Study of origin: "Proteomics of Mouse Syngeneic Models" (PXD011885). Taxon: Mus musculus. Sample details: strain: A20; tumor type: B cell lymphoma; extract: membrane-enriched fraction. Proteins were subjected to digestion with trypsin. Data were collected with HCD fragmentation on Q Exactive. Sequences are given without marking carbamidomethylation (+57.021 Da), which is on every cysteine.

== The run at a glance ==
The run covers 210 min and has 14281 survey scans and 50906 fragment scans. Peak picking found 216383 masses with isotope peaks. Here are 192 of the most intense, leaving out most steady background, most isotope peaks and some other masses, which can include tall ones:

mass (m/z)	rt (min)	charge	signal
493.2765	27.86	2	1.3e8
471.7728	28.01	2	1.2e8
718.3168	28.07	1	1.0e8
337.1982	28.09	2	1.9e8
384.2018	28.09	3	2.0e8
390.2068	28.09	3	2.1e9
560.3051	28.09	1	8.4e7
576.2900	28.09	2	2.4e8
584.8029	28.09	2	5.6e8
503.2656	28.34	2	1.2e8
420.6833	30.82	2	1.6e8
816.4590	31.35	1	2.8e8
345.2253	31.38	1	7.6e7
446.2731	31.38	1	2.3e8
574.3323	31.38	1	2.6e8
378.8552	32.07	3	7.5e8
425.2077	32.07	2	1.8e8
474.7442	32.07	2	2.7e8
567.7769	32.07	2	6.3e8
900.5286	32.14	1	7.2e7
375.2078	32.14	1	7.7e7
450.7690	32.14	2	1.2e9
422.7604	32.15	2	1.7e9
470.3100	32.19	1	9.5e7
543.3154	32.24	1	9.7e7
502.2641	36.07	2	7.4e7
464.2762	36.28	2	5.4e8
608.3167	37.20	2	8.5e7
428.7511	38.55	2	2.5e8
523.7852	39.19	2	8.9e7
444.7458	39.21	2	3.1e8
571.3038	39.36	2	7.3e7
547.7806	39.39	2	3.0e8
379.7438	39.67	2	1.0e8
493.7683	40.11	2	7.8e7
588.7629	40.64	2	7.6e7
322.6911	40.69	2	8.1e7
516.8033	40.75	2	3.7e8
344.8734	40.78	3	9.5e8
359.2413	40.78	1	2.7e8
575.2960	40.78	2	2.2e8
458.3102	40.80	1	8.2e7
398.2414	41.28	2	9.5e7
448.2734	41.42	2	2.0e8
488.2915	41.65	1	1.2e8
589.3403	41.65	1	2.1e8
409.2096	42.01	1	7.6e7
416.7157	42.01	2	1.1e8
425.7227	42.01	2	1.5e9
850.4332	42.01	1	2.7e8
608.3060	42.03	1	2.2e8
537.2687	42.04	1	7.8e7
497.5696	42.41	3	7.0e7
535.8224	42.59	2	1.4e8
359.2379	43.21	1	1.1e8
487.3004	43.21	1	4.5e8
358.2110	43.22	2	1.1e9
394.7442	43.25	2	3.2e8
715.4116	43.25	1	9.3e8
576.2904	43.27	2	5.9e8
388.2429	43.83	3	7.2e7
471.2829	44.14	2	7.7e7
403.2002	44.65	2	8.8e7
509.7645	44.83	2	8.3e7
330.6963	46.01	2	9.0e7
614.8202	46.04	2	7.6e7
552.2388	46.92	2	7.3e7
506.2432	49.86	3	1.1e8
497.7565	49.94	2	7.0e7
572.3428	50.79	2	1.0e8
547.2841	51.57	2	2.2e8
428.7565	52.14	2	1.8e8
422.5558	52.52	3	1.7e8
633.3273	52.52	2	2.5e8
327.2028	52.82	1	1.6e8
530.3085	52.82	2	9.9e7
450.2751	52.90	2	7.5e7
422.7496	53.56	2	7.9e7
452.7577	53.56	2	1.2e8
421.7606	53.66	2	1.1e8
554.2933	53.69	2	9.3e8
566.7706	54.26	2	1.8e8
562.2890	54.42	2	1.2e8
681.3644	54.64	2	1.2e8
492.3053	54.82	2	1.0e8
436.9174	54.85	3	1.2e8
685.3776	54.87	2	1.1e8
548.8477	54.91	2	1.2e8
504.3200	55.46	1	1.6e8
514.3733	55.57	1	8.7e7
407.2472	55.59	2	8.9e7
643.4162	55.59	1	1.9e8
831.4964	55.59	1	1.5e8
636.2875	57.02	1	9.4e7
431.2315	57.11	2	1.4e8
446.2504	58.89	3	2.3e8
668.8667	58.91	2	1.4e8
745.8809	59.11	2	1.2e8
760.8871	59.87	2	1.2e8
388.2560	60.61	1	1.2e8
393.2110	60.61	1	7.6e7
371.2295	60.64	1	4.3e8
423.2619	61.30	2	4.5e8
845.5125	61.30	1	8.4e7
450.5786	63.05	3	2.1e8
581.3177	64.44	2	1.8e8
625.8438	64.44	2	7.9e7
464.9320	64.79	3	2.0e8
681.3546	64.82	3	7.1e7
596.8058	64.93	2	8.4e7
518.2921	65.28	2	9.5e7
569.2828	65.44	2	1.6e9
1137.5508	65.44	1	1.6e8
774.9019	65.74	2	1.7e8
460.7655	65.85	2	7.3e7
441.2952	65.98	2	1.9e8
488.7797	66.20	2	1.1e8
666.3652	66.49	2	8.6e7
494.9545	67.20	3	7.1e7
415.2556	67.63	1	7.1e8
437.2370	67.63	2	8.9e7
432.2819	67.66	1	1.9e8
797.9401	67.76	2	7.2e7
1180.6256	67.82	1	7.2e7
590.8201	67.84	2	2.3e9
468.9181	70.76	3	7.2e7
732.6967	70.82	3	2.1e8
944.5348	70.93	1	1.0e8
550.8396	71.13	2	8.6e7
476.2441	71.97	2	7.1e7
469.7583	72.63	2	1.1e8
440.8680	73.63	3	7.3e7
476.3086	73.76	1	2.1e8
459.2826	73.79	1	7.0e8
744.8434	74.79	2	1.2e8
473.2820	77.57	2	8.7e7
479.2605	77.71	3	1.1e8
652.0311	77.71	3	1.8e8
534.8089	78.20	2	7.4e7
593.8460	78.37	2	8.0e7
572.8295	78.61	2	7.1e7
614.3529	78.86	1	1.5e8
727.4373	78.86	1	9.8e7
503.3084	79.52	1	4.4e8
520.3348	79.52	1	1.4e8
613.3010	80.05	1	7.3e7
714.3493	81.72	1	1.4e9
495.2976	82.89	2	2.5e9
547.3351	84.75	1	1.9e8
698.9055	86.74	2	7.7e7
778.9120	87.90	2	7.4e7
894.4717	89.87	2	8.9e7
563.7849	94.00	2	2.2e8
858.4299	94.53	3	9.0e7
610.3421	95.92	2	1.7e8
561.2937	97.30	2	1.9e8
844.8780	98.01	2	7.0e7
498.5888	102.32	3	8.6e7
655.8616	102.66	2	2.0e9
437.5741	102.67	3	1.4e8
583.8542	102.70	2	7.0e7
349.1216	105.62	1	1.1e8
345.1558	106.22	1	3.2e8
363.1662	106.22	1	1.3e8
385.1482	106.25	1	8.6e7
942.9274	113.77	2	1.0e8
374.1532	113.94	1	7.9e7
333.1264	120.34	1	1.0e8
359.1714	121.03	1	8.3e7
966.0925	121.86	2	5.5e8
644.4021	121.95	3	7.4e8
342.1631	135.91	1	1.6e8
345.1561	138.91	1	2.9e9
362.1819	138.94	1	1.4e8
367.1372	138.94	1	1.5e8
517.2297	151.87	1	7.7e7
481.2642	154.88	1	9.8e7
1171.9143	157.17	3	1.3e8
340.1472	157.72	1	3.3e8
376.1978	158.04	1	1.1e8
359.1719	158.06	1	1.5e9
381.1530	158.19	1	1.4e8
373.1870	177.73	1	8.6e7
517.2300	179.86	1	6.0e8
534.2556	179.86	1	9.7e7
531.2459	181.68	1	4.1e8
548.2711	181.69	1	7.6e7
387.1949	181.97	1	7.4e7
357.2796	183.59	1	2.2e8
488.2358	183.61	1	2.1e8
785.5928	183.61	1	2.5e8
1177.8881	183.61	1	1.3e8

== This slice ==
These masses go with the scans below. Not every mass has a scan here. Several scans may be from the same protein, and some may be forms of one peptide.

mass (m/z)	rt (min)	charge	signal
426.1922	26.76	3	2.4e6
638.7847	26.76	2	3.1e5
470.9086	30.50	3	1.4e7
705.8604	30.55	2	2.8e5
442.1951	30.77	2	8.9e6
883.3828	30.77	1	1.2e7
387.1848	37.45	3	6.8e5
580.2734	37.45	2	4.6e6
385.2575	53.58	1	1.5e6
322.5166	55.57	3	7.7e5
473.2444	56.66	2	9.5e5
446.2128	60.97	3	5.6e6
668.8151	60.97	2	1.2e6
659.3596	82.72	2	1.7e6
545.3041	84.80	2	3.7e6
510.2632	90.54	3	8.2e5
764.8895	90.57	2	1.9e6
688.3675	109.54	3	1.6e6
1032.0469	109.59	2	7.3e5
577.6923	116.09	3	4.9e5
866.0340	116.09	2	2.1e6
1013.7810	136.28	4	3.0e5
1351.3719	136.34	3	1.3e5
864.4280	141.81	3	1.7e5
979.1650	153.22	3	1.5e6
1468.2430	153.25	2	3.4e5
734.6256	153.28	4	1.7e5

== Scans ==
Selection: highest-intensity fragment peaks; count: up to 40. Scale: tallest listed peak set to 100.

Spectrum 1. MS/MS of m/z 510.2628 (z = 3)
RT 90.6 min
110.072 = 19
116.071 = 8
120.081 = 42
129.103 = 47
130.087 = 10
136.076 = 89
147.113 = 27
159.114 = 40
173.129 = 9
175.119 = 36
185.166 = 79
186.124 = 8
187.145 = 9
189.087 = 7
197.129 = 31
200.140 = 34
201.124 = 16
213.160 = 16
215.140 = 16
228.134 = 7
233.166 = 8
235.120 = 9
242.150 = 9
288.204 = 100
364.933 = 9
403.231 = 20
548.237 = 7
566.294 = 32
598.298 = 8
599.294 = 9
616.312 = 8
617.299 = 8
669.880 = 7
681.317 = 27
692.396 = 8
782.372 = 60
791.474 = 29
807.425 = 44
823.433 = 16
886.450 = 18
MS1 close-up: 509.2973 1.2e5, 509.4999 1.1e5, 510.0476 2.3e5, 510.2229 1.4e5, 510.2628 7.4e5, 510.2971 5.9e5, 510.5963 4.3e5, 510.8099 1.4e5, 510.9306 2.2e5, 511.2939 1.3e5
What each peak is: 288.204: y(2); 136.076: imm. Y; 782.372: y(6); 175.119: y(1); 566.294: y(4); 681.317: y(5); 403.231: y(3); 242.150: b(2); 616.312: b(5)-H2O; 617.299: b(5)-NH3
Sequence: QLYQTLTDYDIR
Estimated probability: 99%
Source protein: Casein kinase II subunit alpha (Csnk2a1, Q60737)

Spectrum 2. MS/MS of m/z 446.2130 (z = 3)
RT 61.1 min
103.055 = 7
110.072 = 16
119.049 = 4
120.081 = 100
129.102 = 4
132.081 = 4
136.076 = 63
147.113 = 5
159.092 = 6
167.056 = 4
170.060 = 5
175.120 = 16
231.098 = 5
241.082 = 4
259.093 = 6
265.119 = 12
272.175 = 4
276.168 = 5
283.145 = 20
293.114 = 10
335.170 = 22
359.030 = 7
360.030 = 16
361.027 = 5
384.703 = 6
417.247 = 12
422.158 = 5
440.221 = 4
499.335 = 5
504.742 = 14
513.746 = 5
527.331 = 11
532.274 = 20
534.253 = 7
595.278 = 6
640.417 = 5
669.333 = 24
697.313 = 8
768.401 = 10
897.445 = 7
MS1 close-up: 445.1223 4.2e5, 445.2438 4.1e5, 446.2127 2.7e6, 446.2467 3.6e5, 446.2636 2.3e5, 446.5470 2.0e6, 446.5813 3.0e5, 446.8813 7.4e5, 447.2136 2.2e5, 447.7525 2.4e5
What each peak is: 120.081: imm. F; 136.076: imm. Y; 669.333: y(5); 335.170: y(5)++; 283.145: a(2); 532.274: y(4); 175.120: y(1); 110.072: imm. H; 504.742: y(8)-H2O++; 265.119: internal YE-CO; 417.247: y(3); 293.114: internal YE; 768.401: y(6); 897.445: y(7); 595.278: y(9)++; 384.703: y(6)++; 259.093: internal EE; 513.746: y(8)++; 422.158: internal YEE; 231.098: internal EE-CO; 440.221: y(7)-H2O++; 241.082: internal EE-H2O
Sequence: FYEEVHDLER
Estimated probability: 99%
Source protein: Nucleosome assembly protein 1-like 1 (Nap1l1, P28656) (or a close relative)

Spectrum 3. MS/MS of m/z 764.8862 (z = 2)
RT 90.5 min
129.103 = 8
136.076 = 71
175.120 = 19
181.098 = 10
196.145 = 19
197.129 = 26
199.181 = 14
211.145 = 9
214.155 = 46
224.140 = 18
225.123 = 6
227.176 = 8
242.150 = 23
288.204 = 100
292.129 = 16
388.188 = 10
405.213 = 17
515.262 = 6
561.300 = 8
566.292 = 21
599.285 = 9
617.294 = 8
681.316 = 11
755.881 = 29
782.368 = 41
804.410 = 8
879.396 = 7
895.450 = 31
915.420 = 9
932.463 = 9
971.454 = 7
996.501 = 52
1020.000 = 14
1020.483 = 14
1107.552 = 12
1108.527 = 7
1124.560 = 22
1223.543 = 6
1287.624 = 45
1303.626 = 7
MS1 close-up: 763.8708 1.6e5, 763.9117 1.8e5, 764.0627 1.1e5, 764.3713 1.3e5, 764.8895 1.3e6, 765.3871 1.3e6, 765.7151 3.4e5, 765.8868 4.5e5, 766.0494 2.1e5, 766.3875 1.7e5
Same neutral mass as scan 1, at another charge and at about the same time. The peaks in common include that scan's b(2), y(1), y(2), y(4), y(5) and y(6).
What each peak is: 288.204: y(2); 136.076: imm. Y; 996.501: y(8); 214.155: a(2); 1287.624: y(10); 782.368: y(6); 895.450: y(7); 755.881: prec-H2O++; 242.150: b(2); 1124.560: y(9); 566.292: y(4); 175.120: y(1); 224.140: b(2)-H2O; 405.213: b(3); 292.129: internal YQ; 681.316: y(5); 388.188: b(3)-NH3; 617.294: b(5)-NH3; 1108.527: b(9)-H2O; 225.123: b(2)-NH3; 515.262: b(4)-H2O
Sequence: QLYQTLTDYDIR
Estimated probability: 99%
Source protein: Casein kinase II subunit alpha (Csnk2a1, Q60737)

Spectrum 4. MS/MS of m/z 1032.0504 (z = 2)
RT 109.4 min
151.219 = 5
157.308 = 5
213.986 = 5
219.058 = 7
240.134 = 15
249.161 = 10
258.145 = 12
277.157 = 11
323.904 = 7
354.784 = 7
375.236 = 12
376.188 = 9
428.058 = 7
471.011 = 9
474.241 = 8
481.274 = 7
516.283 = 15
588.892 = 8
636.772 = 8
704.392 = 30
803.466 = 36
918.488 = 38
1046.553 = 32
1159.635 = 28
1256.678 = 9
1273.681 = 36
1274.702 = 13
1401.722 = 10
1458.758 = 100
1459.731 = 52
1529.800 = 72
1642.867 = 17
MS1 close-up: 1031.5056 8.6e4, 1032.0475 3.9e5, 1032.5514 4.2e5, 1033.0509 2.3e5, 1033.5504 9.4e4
What each peak is: 1458.758: y(13); 1529.800: y(14); 918.488: y(8); 803.466: y(7); 1273.681: y(11); 1046.553: y(9); 704.392: y(6); 1159.635: y(10); 1642.867: y(15); 516.283: b(5)-H2O; 240.134: b(3)-H2O; 258.145: b(3); 375.236: y(3); 277.157: internal IY; 1401.722: y(12); 249.161: internal IY-CO
Sequence: GSIYLAGQNLQDVSLESLR
Estimated probability: 99%
Source protein: Iron-sulfur clusters transporter ABCB7, mitochondrial (Abcb7, Q61102)

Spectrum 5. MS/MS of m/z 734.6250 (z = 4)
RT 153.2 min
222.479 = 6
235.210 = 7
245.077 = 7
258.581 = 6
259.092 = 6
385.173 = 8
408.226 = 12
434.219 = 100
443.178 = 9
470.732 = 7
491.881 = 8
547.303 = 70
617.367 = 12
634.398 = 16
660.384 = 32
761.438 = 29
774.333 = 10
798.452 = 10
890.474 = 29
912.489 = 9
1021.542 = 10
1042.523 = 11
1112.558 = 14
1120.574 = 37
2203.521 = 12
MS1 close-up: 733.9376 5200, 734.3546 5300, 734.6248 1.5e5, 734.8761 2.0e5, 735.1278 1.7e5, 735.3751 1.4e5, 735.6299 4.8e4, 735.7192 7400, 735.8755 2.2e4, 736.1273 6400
What each peak is: 434.219: y(4); 547.303: y(5); 1120.574: y(10); 660.384: y(6); 761.438: y(7); 890.474: y(8); 634.398: b(6); 1112.558: b(10); 408.226: b(4); 617.367: b(6)-NH3; 912.489: b(8); 245.077: internal DE; 259.092: internal EE
Sequence: NPPVILYDEATSSLDSITEETILGAMR
Estimated probability: 90%
Source protein: Iron-sulfur clusters transporter ABCB7, mitochondrial (Abcb7, Q61102)

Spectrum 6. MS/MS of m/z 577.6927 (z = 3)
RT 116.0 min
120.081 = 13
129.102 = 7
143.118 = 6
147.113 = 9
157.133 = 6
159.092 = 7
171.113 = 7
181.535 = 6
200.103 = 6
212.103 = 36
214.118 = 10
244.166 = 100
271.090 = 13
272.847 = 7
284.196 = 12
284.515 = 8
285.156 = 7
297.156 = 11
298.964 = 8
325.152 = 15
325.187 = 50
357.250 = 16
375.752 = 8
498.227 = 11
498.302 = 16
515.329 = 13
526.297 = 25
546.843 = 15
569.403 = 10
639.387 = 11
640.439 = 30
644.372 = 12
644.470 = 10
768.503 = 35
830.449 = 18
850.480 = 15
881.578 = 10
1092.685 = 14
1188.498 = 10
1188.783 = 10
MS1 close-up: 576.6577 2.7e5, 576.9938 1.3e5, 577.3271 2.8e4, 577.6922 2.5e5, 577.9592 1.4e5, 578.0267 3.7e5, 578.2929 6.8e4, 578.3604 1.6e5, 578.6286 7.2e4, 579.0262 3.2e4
What each peak is: 244.166: y(2); 325.187: internal LPN; 212.103: internal PN; 768.503: y(7); 640.439: y(6); 526.297: b(6); 357.250: y(3); 498.302: a(6); 850.480: b(9); 546.843: y(10)++; 1092.685: y(10); 284.196: internal AVL; 639.387: b(7); 569.403: y(5); 214.118: internal GGV; 881.578: y(8); 147.113: y(1); 171.113: internal AV; 129.102: y(1)-H2O; 157.133: a(2); 143.118: internal AV-CO; 200.103: internal AQ
Sequence: IAQGGVLPNIQAVLLPK
Estimated probability: 99%
Source protein: Histone H2AX (H2ax, P27661) (or a close relative)

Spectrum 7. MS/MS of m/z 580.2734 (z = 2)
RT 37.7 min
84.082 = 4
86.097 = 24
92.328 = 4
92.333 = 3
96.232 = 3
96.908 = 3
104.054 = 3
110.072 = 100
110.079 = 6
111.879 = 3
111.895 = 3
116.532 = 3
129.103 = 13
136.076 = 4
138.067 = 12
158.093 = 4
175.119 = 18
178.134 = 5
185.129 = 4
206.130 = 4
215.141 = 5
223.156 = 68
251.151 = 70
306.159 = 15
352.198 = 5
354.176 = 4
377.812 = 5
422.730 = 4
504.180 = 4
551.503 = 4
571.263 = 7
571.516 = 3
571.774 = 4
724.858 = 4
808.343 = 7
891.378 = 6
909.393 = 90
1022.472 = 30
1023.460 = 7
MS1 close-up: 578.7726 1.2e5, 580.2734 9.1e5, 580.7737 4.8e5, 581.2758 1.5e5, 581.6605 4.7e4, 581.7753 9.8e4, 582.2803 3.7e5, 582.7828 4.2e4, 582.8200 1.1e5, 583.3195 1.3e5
What each peak is: 110.072: imm. H; 909.393: y(7); 251.151: b(2); 223.156: a(2); 1022.472: y(8); 86.097: imm. L/I; 175.119: y(1); 306.159: y(2); 808.343: y(6); 571.263: prec-H2O++; 891.378: y(7)-H2O; 215.141: internal LT; 352.198: b(3); 158.093: y(1)-NH3; 104.054: imm. M
Sequence: HLTMQNEMR
Estimated probability: 99%
Source protein: Plasminogen receptor (KT) (Plgrkt, Q9D3P8)

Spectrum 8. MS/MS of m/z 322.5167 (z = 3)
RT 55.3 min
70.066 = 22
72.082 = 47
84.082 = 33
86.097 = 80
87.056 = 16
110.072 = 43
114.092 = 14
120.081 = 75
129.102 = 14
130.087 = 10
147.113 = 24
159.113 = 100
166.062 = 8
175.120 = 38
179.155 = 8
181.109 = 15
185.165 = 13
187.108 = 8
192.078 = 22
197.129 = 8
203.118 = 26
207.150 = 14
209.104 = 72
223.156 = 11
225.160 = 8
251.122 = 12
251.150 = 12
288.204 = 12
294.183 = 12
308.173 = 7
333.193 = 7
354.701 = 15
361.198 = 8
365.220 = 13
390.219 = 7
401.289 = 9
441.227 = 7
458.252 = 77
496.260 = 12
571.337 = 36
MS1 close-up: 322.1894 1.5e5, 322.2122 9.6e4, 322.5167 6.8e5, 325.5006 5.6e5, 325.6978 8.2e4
What each peak is: 159.113: a(2); 86.097: imm. L/I; 458.252: y(3); 209.104: internal AH; 72.082: imm. V; 110.072: imm. H; 175.120: y(1); 571.337: y(4); 70.066: imm. P; 181.109: internal AH-CO; 354.701: y(5)++; 251.150: internal HL; 223.156: internal HL-CO; 187.108: b(2); 361.198: y(2); 390.219: y(6)++; 308.173: internal VAH; 441.227: y(3)-NH3
Sequence: SVAHLPWR
Estimated probability: 99%
Source protein: Putative lipid scramblase CLPTM1 (Clptm1, Q8VBZ3)

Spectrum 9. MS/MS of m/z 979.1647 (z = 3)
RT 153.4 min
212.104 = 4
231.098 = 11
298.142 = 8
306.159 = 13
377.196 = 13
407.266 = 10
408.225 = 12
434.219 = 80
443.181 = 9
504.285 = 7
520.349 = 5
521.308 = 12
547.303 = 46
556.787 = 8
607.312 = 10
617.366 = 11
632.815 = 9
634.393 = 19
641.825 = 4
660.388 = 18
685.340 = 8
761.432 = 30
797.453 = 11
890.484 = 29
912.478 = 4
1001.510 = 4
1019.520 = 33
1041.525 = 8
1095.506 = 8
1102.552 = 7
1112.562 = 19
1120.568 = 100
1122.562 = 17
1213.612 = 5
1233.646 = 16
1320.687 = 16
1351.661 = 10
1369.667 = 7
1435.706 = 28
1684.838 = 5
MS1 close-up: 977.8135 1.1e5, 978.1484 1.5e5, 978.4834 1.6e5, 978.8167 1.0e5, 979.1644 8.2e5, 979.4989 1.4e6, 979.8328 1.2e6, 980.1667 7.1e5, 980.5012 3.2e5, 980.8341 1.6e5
Same neutral mass as scan 5, in a different charge state and at about the same time. The peaks in common include scan 5's b(8), b(10), y(4), y(5), y(6), y(7), y(8) and y(10).
What each peak is: 1120.568: y(10); 434.219: y(4); 547.303: y(5); 1019.520: y(9); 761.432: y(7); 890.484: y(8); 1435.706: y(13); 634.393: b(6); 1112.562: b(10); 660.388: y(6); 1320.687: y(12); 1233.646: y(11); 377.196: y(3); 306.159: y(2); 521.308: b(5); 408.225: b(4); 797.453: b(7); 231.098: internal TE; 617.366: b(6)-NH3; 407.266: internal PPVI; 1041.525: b(9); 504.285: b(5)-NH3; 1369.667: b(13)-H2O; 1102.552: y(10)-H2O; 520.349: internal PPVIL; 1213.612: b(11); 912.478: b(8); 212.104: b(2); 1001.510: y(9)-H2O
Sequence: NPPVILYDEATSSLDSITEETILGAMR
Estimated probability: 99%
Source protein: Iron-sulfur clusters transporter ABCB7, mitochondrial (Abcb7, Q61102)

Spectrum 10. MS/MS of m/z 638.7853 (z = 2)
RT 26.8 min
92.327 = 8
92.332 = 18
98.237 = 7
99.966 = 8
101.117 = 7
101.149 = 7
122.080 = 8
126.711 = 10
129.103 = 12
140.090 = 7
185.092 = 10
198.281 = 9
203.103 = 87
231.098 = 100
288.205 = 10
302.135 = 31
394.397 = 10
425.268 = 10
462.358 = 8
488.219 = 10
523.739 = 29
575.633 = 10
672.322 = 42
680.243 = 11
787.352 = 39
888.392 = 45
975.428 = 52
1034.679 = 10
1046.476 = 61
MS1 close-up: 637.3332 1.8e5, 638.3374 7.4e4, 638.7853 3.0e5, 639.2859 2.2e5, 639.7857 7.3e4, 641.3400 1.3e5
What each peak is: 231.098: b(2); 203.103: a(2); 1046.476: y(9); 975.428: y(8); 888.392: y(7); 672.322: y(5); 787.352: y(6); 302.135: b(3); 523.739: y(9)++; 488.219: y(8)++; 288.205: y(2); 425.268: y(3)
Sequence: TEASTDSCHLR
Estimated probability: 99%
Source protein: CD48 antigen (Cd48, P18181)

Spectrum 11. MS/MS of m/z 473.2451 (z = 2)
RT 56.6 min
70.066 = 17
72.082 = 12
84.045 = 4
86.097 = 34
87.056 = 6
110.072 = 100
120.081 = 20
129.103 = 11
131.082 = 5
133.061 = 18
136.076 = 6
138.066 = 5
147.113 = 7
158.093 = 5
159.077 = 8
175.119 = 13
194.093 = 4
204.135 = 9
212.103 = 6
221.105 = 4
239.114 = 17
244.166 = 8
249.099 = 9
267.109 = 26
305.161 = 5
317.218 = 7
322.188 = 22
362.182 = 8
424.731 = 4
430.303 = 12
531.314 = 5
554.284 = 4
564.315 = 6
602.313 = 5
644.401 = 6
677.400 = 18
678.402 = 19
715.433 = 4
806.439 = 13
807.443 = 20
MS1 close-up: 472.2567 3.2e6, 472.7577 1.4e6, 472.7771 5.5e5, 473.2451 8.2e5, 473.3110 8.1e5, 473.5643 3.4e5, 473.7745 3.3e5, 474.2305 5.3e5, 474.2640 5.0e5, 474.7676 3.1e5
What each peak is: nothing assigned
Sequence: unassigned

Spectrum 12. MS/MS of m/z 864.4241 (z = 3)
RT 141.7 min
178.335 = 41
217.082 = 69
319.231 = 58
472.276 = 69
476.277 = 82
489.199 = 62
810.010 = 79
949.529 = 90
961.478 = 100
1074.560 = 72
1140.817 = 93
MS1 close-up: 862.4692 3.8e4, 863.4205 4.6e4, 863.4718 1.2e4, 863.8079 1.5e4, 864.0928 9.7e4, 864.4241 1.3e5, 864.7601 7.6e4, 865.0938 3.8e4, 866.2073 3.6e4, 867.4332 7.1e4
What each peak is: 961.478: y(8); 476.277: y(4); 1074.560: y(9); 217.082: b(2)
Sequence: SEGYNDLSLYN(deam)LFLEENISELK
Estimated probability: 30%
Close rivals: SEGYN(deam)DLSLYNLFLEENISELK (20%); SEGYNDLSLYNLFLEENISELK via the M+1 peak (10%); other (40%)
The extra dalton could be deamidation or an isotope peak.
Source protein: Pannexin-1 (Panx1, Q9JIP4), if the peptide is right

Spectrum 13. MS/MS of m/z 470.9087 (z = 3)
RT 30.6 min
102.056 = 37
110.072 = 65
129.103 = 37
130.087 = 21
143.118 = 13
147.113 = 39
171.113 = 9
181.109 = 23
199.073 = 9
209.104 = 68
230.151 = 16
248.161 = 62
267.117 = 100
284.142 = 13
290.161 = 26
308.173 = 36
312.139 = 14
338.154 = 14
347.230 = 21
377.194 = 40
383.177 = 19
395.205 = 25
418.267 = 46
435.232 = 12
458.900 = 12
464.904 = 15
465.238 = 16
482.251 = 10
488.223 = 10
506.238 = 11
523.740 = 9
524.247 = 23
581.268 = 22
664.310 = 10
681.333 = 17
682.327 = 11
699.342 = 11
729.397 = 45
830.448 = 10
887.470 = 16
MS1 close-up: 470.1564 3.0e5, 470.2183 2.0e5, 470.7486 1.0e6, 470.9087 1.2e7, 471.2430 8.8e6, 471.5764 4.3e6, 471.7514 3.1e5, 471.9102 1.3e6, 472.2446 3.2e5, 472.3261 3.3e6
What each peak is: 110.072: imm. H; 377.194: b(3)-H2O; 147.113: y(1); 129.103: y(1)-H2O; 102.056: a(1); 395.205: b(3); 524.247: b(4); 130.087: y(1)-NH3; 465.238: prec-NH3+++; 887.470: y(9); 230.151: a(2); 464.904: prec-H2O+++; 435.232: y(9)-H2O++; 506.238: b(4)-H2O; 699.342: y(7)-H2O
Sequence: EKHEVADRAGGNK
Estimated probability: 90%
Source protein: SR-related and CTD-associated factor 4 (Scaf4, Q7TSH6)

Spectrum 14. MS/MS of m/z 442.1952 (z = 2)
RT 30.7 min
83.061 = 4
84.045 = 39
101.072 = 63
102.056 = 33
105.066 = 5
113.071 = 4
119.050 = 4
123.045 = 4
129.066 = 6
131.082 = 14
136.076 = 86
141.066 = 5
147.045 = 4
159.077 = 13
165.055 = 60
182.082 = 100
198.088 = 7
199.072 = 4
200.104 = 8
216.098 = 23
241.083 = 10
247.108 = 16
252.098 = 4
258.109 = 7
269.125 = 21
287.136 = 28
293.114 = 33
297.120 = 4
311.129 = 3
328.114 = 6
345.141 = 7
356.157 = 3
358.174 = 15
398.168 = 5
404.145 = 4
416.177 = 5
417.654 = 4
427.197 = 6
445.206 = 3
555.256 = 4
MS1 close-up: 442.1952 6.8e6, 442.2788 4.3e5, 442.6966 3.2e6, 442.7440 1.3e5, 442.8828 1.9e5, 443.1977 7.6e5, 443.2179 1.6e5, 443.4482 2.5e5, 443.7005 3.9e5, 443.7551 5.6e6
What each peak is: 182.082: y(1); 136.076: imm. Y; 101.072: imm. Q; 84.045: imm. E-H2O; 293.114: y(2)-H2O; 102.056: imm. E; 287.136: b(3); 216.098: internal SQ; 269.125: b(3)-H2O; 358.174: b(4); 131.082: a(2); 159.077: b(2); 200.104: internal QA; 198.088: internal SQ-H2O; 258.109: internal QE; 345.141: internal SQE; 427.197: b(5)-H2O; 141.066: b(2)-H2O; 416.177: internal ASQE; 555.256: b(6)-H2O; 445.206: b(5)
Sequence: ASQASQEY
Estimated probability: 99%
Source protein: Histone H2AX (H2ax, P27661)

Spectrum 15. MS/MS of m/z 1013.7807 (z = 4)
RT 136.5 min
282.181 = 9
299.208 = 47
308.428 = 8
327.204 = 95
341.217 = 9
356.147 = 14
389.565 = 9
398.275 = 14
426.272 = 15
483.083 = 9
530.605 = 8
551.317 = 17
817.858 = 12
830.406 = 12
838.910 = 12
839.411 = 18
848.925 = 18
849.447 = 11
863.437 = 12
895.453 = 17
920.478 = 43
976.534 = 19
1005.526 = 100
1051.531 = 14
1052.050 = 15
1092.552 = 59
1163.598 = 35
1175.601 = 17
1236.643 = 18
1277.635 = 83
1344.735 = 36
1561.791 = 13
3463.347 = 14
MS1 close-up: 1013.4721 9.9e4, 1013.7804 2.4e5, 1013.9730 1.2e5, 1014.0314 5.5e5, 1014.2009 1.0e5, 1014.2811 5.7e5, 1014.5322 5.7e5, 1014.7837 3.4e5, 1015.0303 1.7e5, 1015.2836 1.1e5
What each peak is: 1005.526: y(9); 327.204: b(4); 1277.635: y(12); 1092.552: y(10); 299.208: y(3)-H2O; 1163.598: y(11); 551.317: y(5); 426.272: b(5); 356.147: internal PEE; 1051.531: b(19)++; 398.275: a(5); 1561.791: y(15); 341.217: internal NLL
Sequence: AVGVVPQDAVLFHNTIYYNLLYGNINASPEEVYAVAK
Estimated probability: 90%
Source protein: Iron-sulfur clusters transporter ABCB7, mitochondrial (Abcb7, Q61102)

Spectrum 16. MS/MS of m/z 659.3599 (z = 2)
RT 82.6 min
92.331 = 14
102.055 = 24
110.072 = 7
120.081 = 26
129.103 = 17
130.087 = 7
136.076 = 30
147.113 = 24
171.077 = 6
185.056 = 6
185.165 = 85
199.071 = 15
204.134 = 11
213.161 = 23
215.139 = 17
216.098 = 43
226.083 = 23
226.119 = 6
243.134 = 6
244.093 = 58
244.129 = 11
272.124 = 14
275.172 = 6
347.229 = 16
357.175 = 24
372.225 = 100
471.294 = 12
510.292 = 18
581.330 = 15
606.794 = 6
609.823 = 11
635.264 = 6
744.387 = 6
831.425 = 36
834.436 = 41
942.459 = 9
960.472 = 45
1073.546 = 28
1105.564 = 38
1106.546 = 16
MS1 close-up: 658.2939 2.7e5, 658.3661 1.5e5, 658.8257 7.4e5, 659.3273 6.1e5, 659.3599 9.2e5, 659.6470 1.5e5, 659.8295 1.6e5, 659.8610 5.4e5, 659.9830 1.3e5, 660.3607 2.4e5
What each peak is: 372.225: y(4); 185.165: a(2); 834.436: y(8); 1105.564: y(11); 120.081: imm. F; 147.113: y(1); 102.055: imm. E; 213.161: b(2); 129.103: y(1)-H2O; 272.124: internal N(deam)GV; 471.294: y(5); 204.134: y(2); 244.129: internal GVS; 609.823: y(12)++; 130.087: y(1)-NH3; 226.119: internal PAG; 275.172: y(3)
Sequence: VLN(deam)GVSFEVPAGK
Estimated probability: 98%
Source protein: Iron-sulfur clusters transporter ABCB7, mitochondrial (Abcb7, Q61102)

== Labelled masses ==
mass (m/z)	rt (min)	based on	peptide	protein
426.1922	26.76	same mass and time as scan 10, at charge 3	TEASTDSCHLR	Cd48
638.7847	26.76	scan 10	TEASTDSCHLR	Cd48
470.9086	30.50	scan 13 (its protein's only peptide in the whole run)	EKHEVADRAGGNK	Scaf4 (rests on one peptide)
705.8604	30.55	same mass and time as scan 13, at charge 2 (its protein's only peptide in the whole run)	EKHEVADRAGGNK	Scaf4 (rests on one peptide)
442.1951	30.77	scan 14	ASQASQEY	H2ax
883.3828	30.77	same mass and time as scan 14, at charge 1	ASQASQEY	H2ax
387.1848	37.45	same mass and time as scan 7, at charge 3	HLTMQNEMR	Plgrkt
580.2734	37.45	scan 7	HLTMQNEMR	Plgrkt
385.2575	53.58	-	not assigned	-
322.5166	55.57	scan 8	SVAHLPWR	Clptm1
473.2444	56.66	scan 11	not assigned	-
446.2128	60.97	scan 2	FYEEVHDLER	Nap1l1 (or a close relative)
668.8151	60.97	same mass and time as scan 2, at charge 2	FYEEVHDLER	Nap1l1 (or a close relative)
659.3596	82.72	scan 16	VLN(deam)GVSFEVPAGK	Abcb7
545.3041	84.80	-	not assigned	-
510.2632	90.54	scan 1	QLYQTLTDYDIR	Csnk2a1
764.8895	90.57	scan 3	QLYQTLTDYDIR	Csnk2a1
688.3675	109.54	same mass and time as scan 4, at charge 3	GSIYLAGQNLQDVSLESLR	Abcb7
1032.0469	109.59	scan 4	GSIYLAGQNLQDVSLESLR	Abcb7
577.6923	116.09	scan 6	IAQGGVLPNIQAVLLPK	H2ax (or a close relative)
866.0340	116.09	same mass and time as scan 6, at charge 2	IAQGGVLPNIQAVLLPK	H2ax (or a close relative)
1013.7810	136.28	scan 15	AVGVVPQDAVLFHNTIYYNLLYGNINASPEEVYAVAK	Abcb7
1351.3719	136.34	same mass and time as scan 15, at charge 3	AVGVVPQDAVLFHNTIYYNLLYGNINASPEEVYAVAK	Abcb7
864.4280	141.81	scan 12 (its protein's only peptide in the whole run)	SEGYNDLSLYN(deam)LFLEENISELK (only a guess)	Panx1, if the peptide is right (rests on one peptide)
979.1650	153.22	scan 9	NPPVILYDEATSSLDSITEETILGAMR	Abcb7
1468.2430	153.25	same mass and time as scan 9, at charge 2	NPPVILYDEATSSLDSITEETILGAMR	Abcb7
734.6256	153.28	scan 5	NPPVILYDEATSSLDSITEETILGAMR	Abcb7

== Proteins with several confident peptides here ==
- Scans 4, 5, 9, 15 and 16: 4 peptides of Iron-sulfur clusters transporter ABCB7, mitochondrial (Abcb7, Q61102). These scans cover residues 487-499, 527-545, 547-583 and 626-652 of its 752 residues.
- Scans 6 and 14: 2 peptides of Histone H2AX (H2ax, P27661). These scans cover residues 103-119 and 136-143 of its 143 residues. 1 of the peptides could also come from a close relative.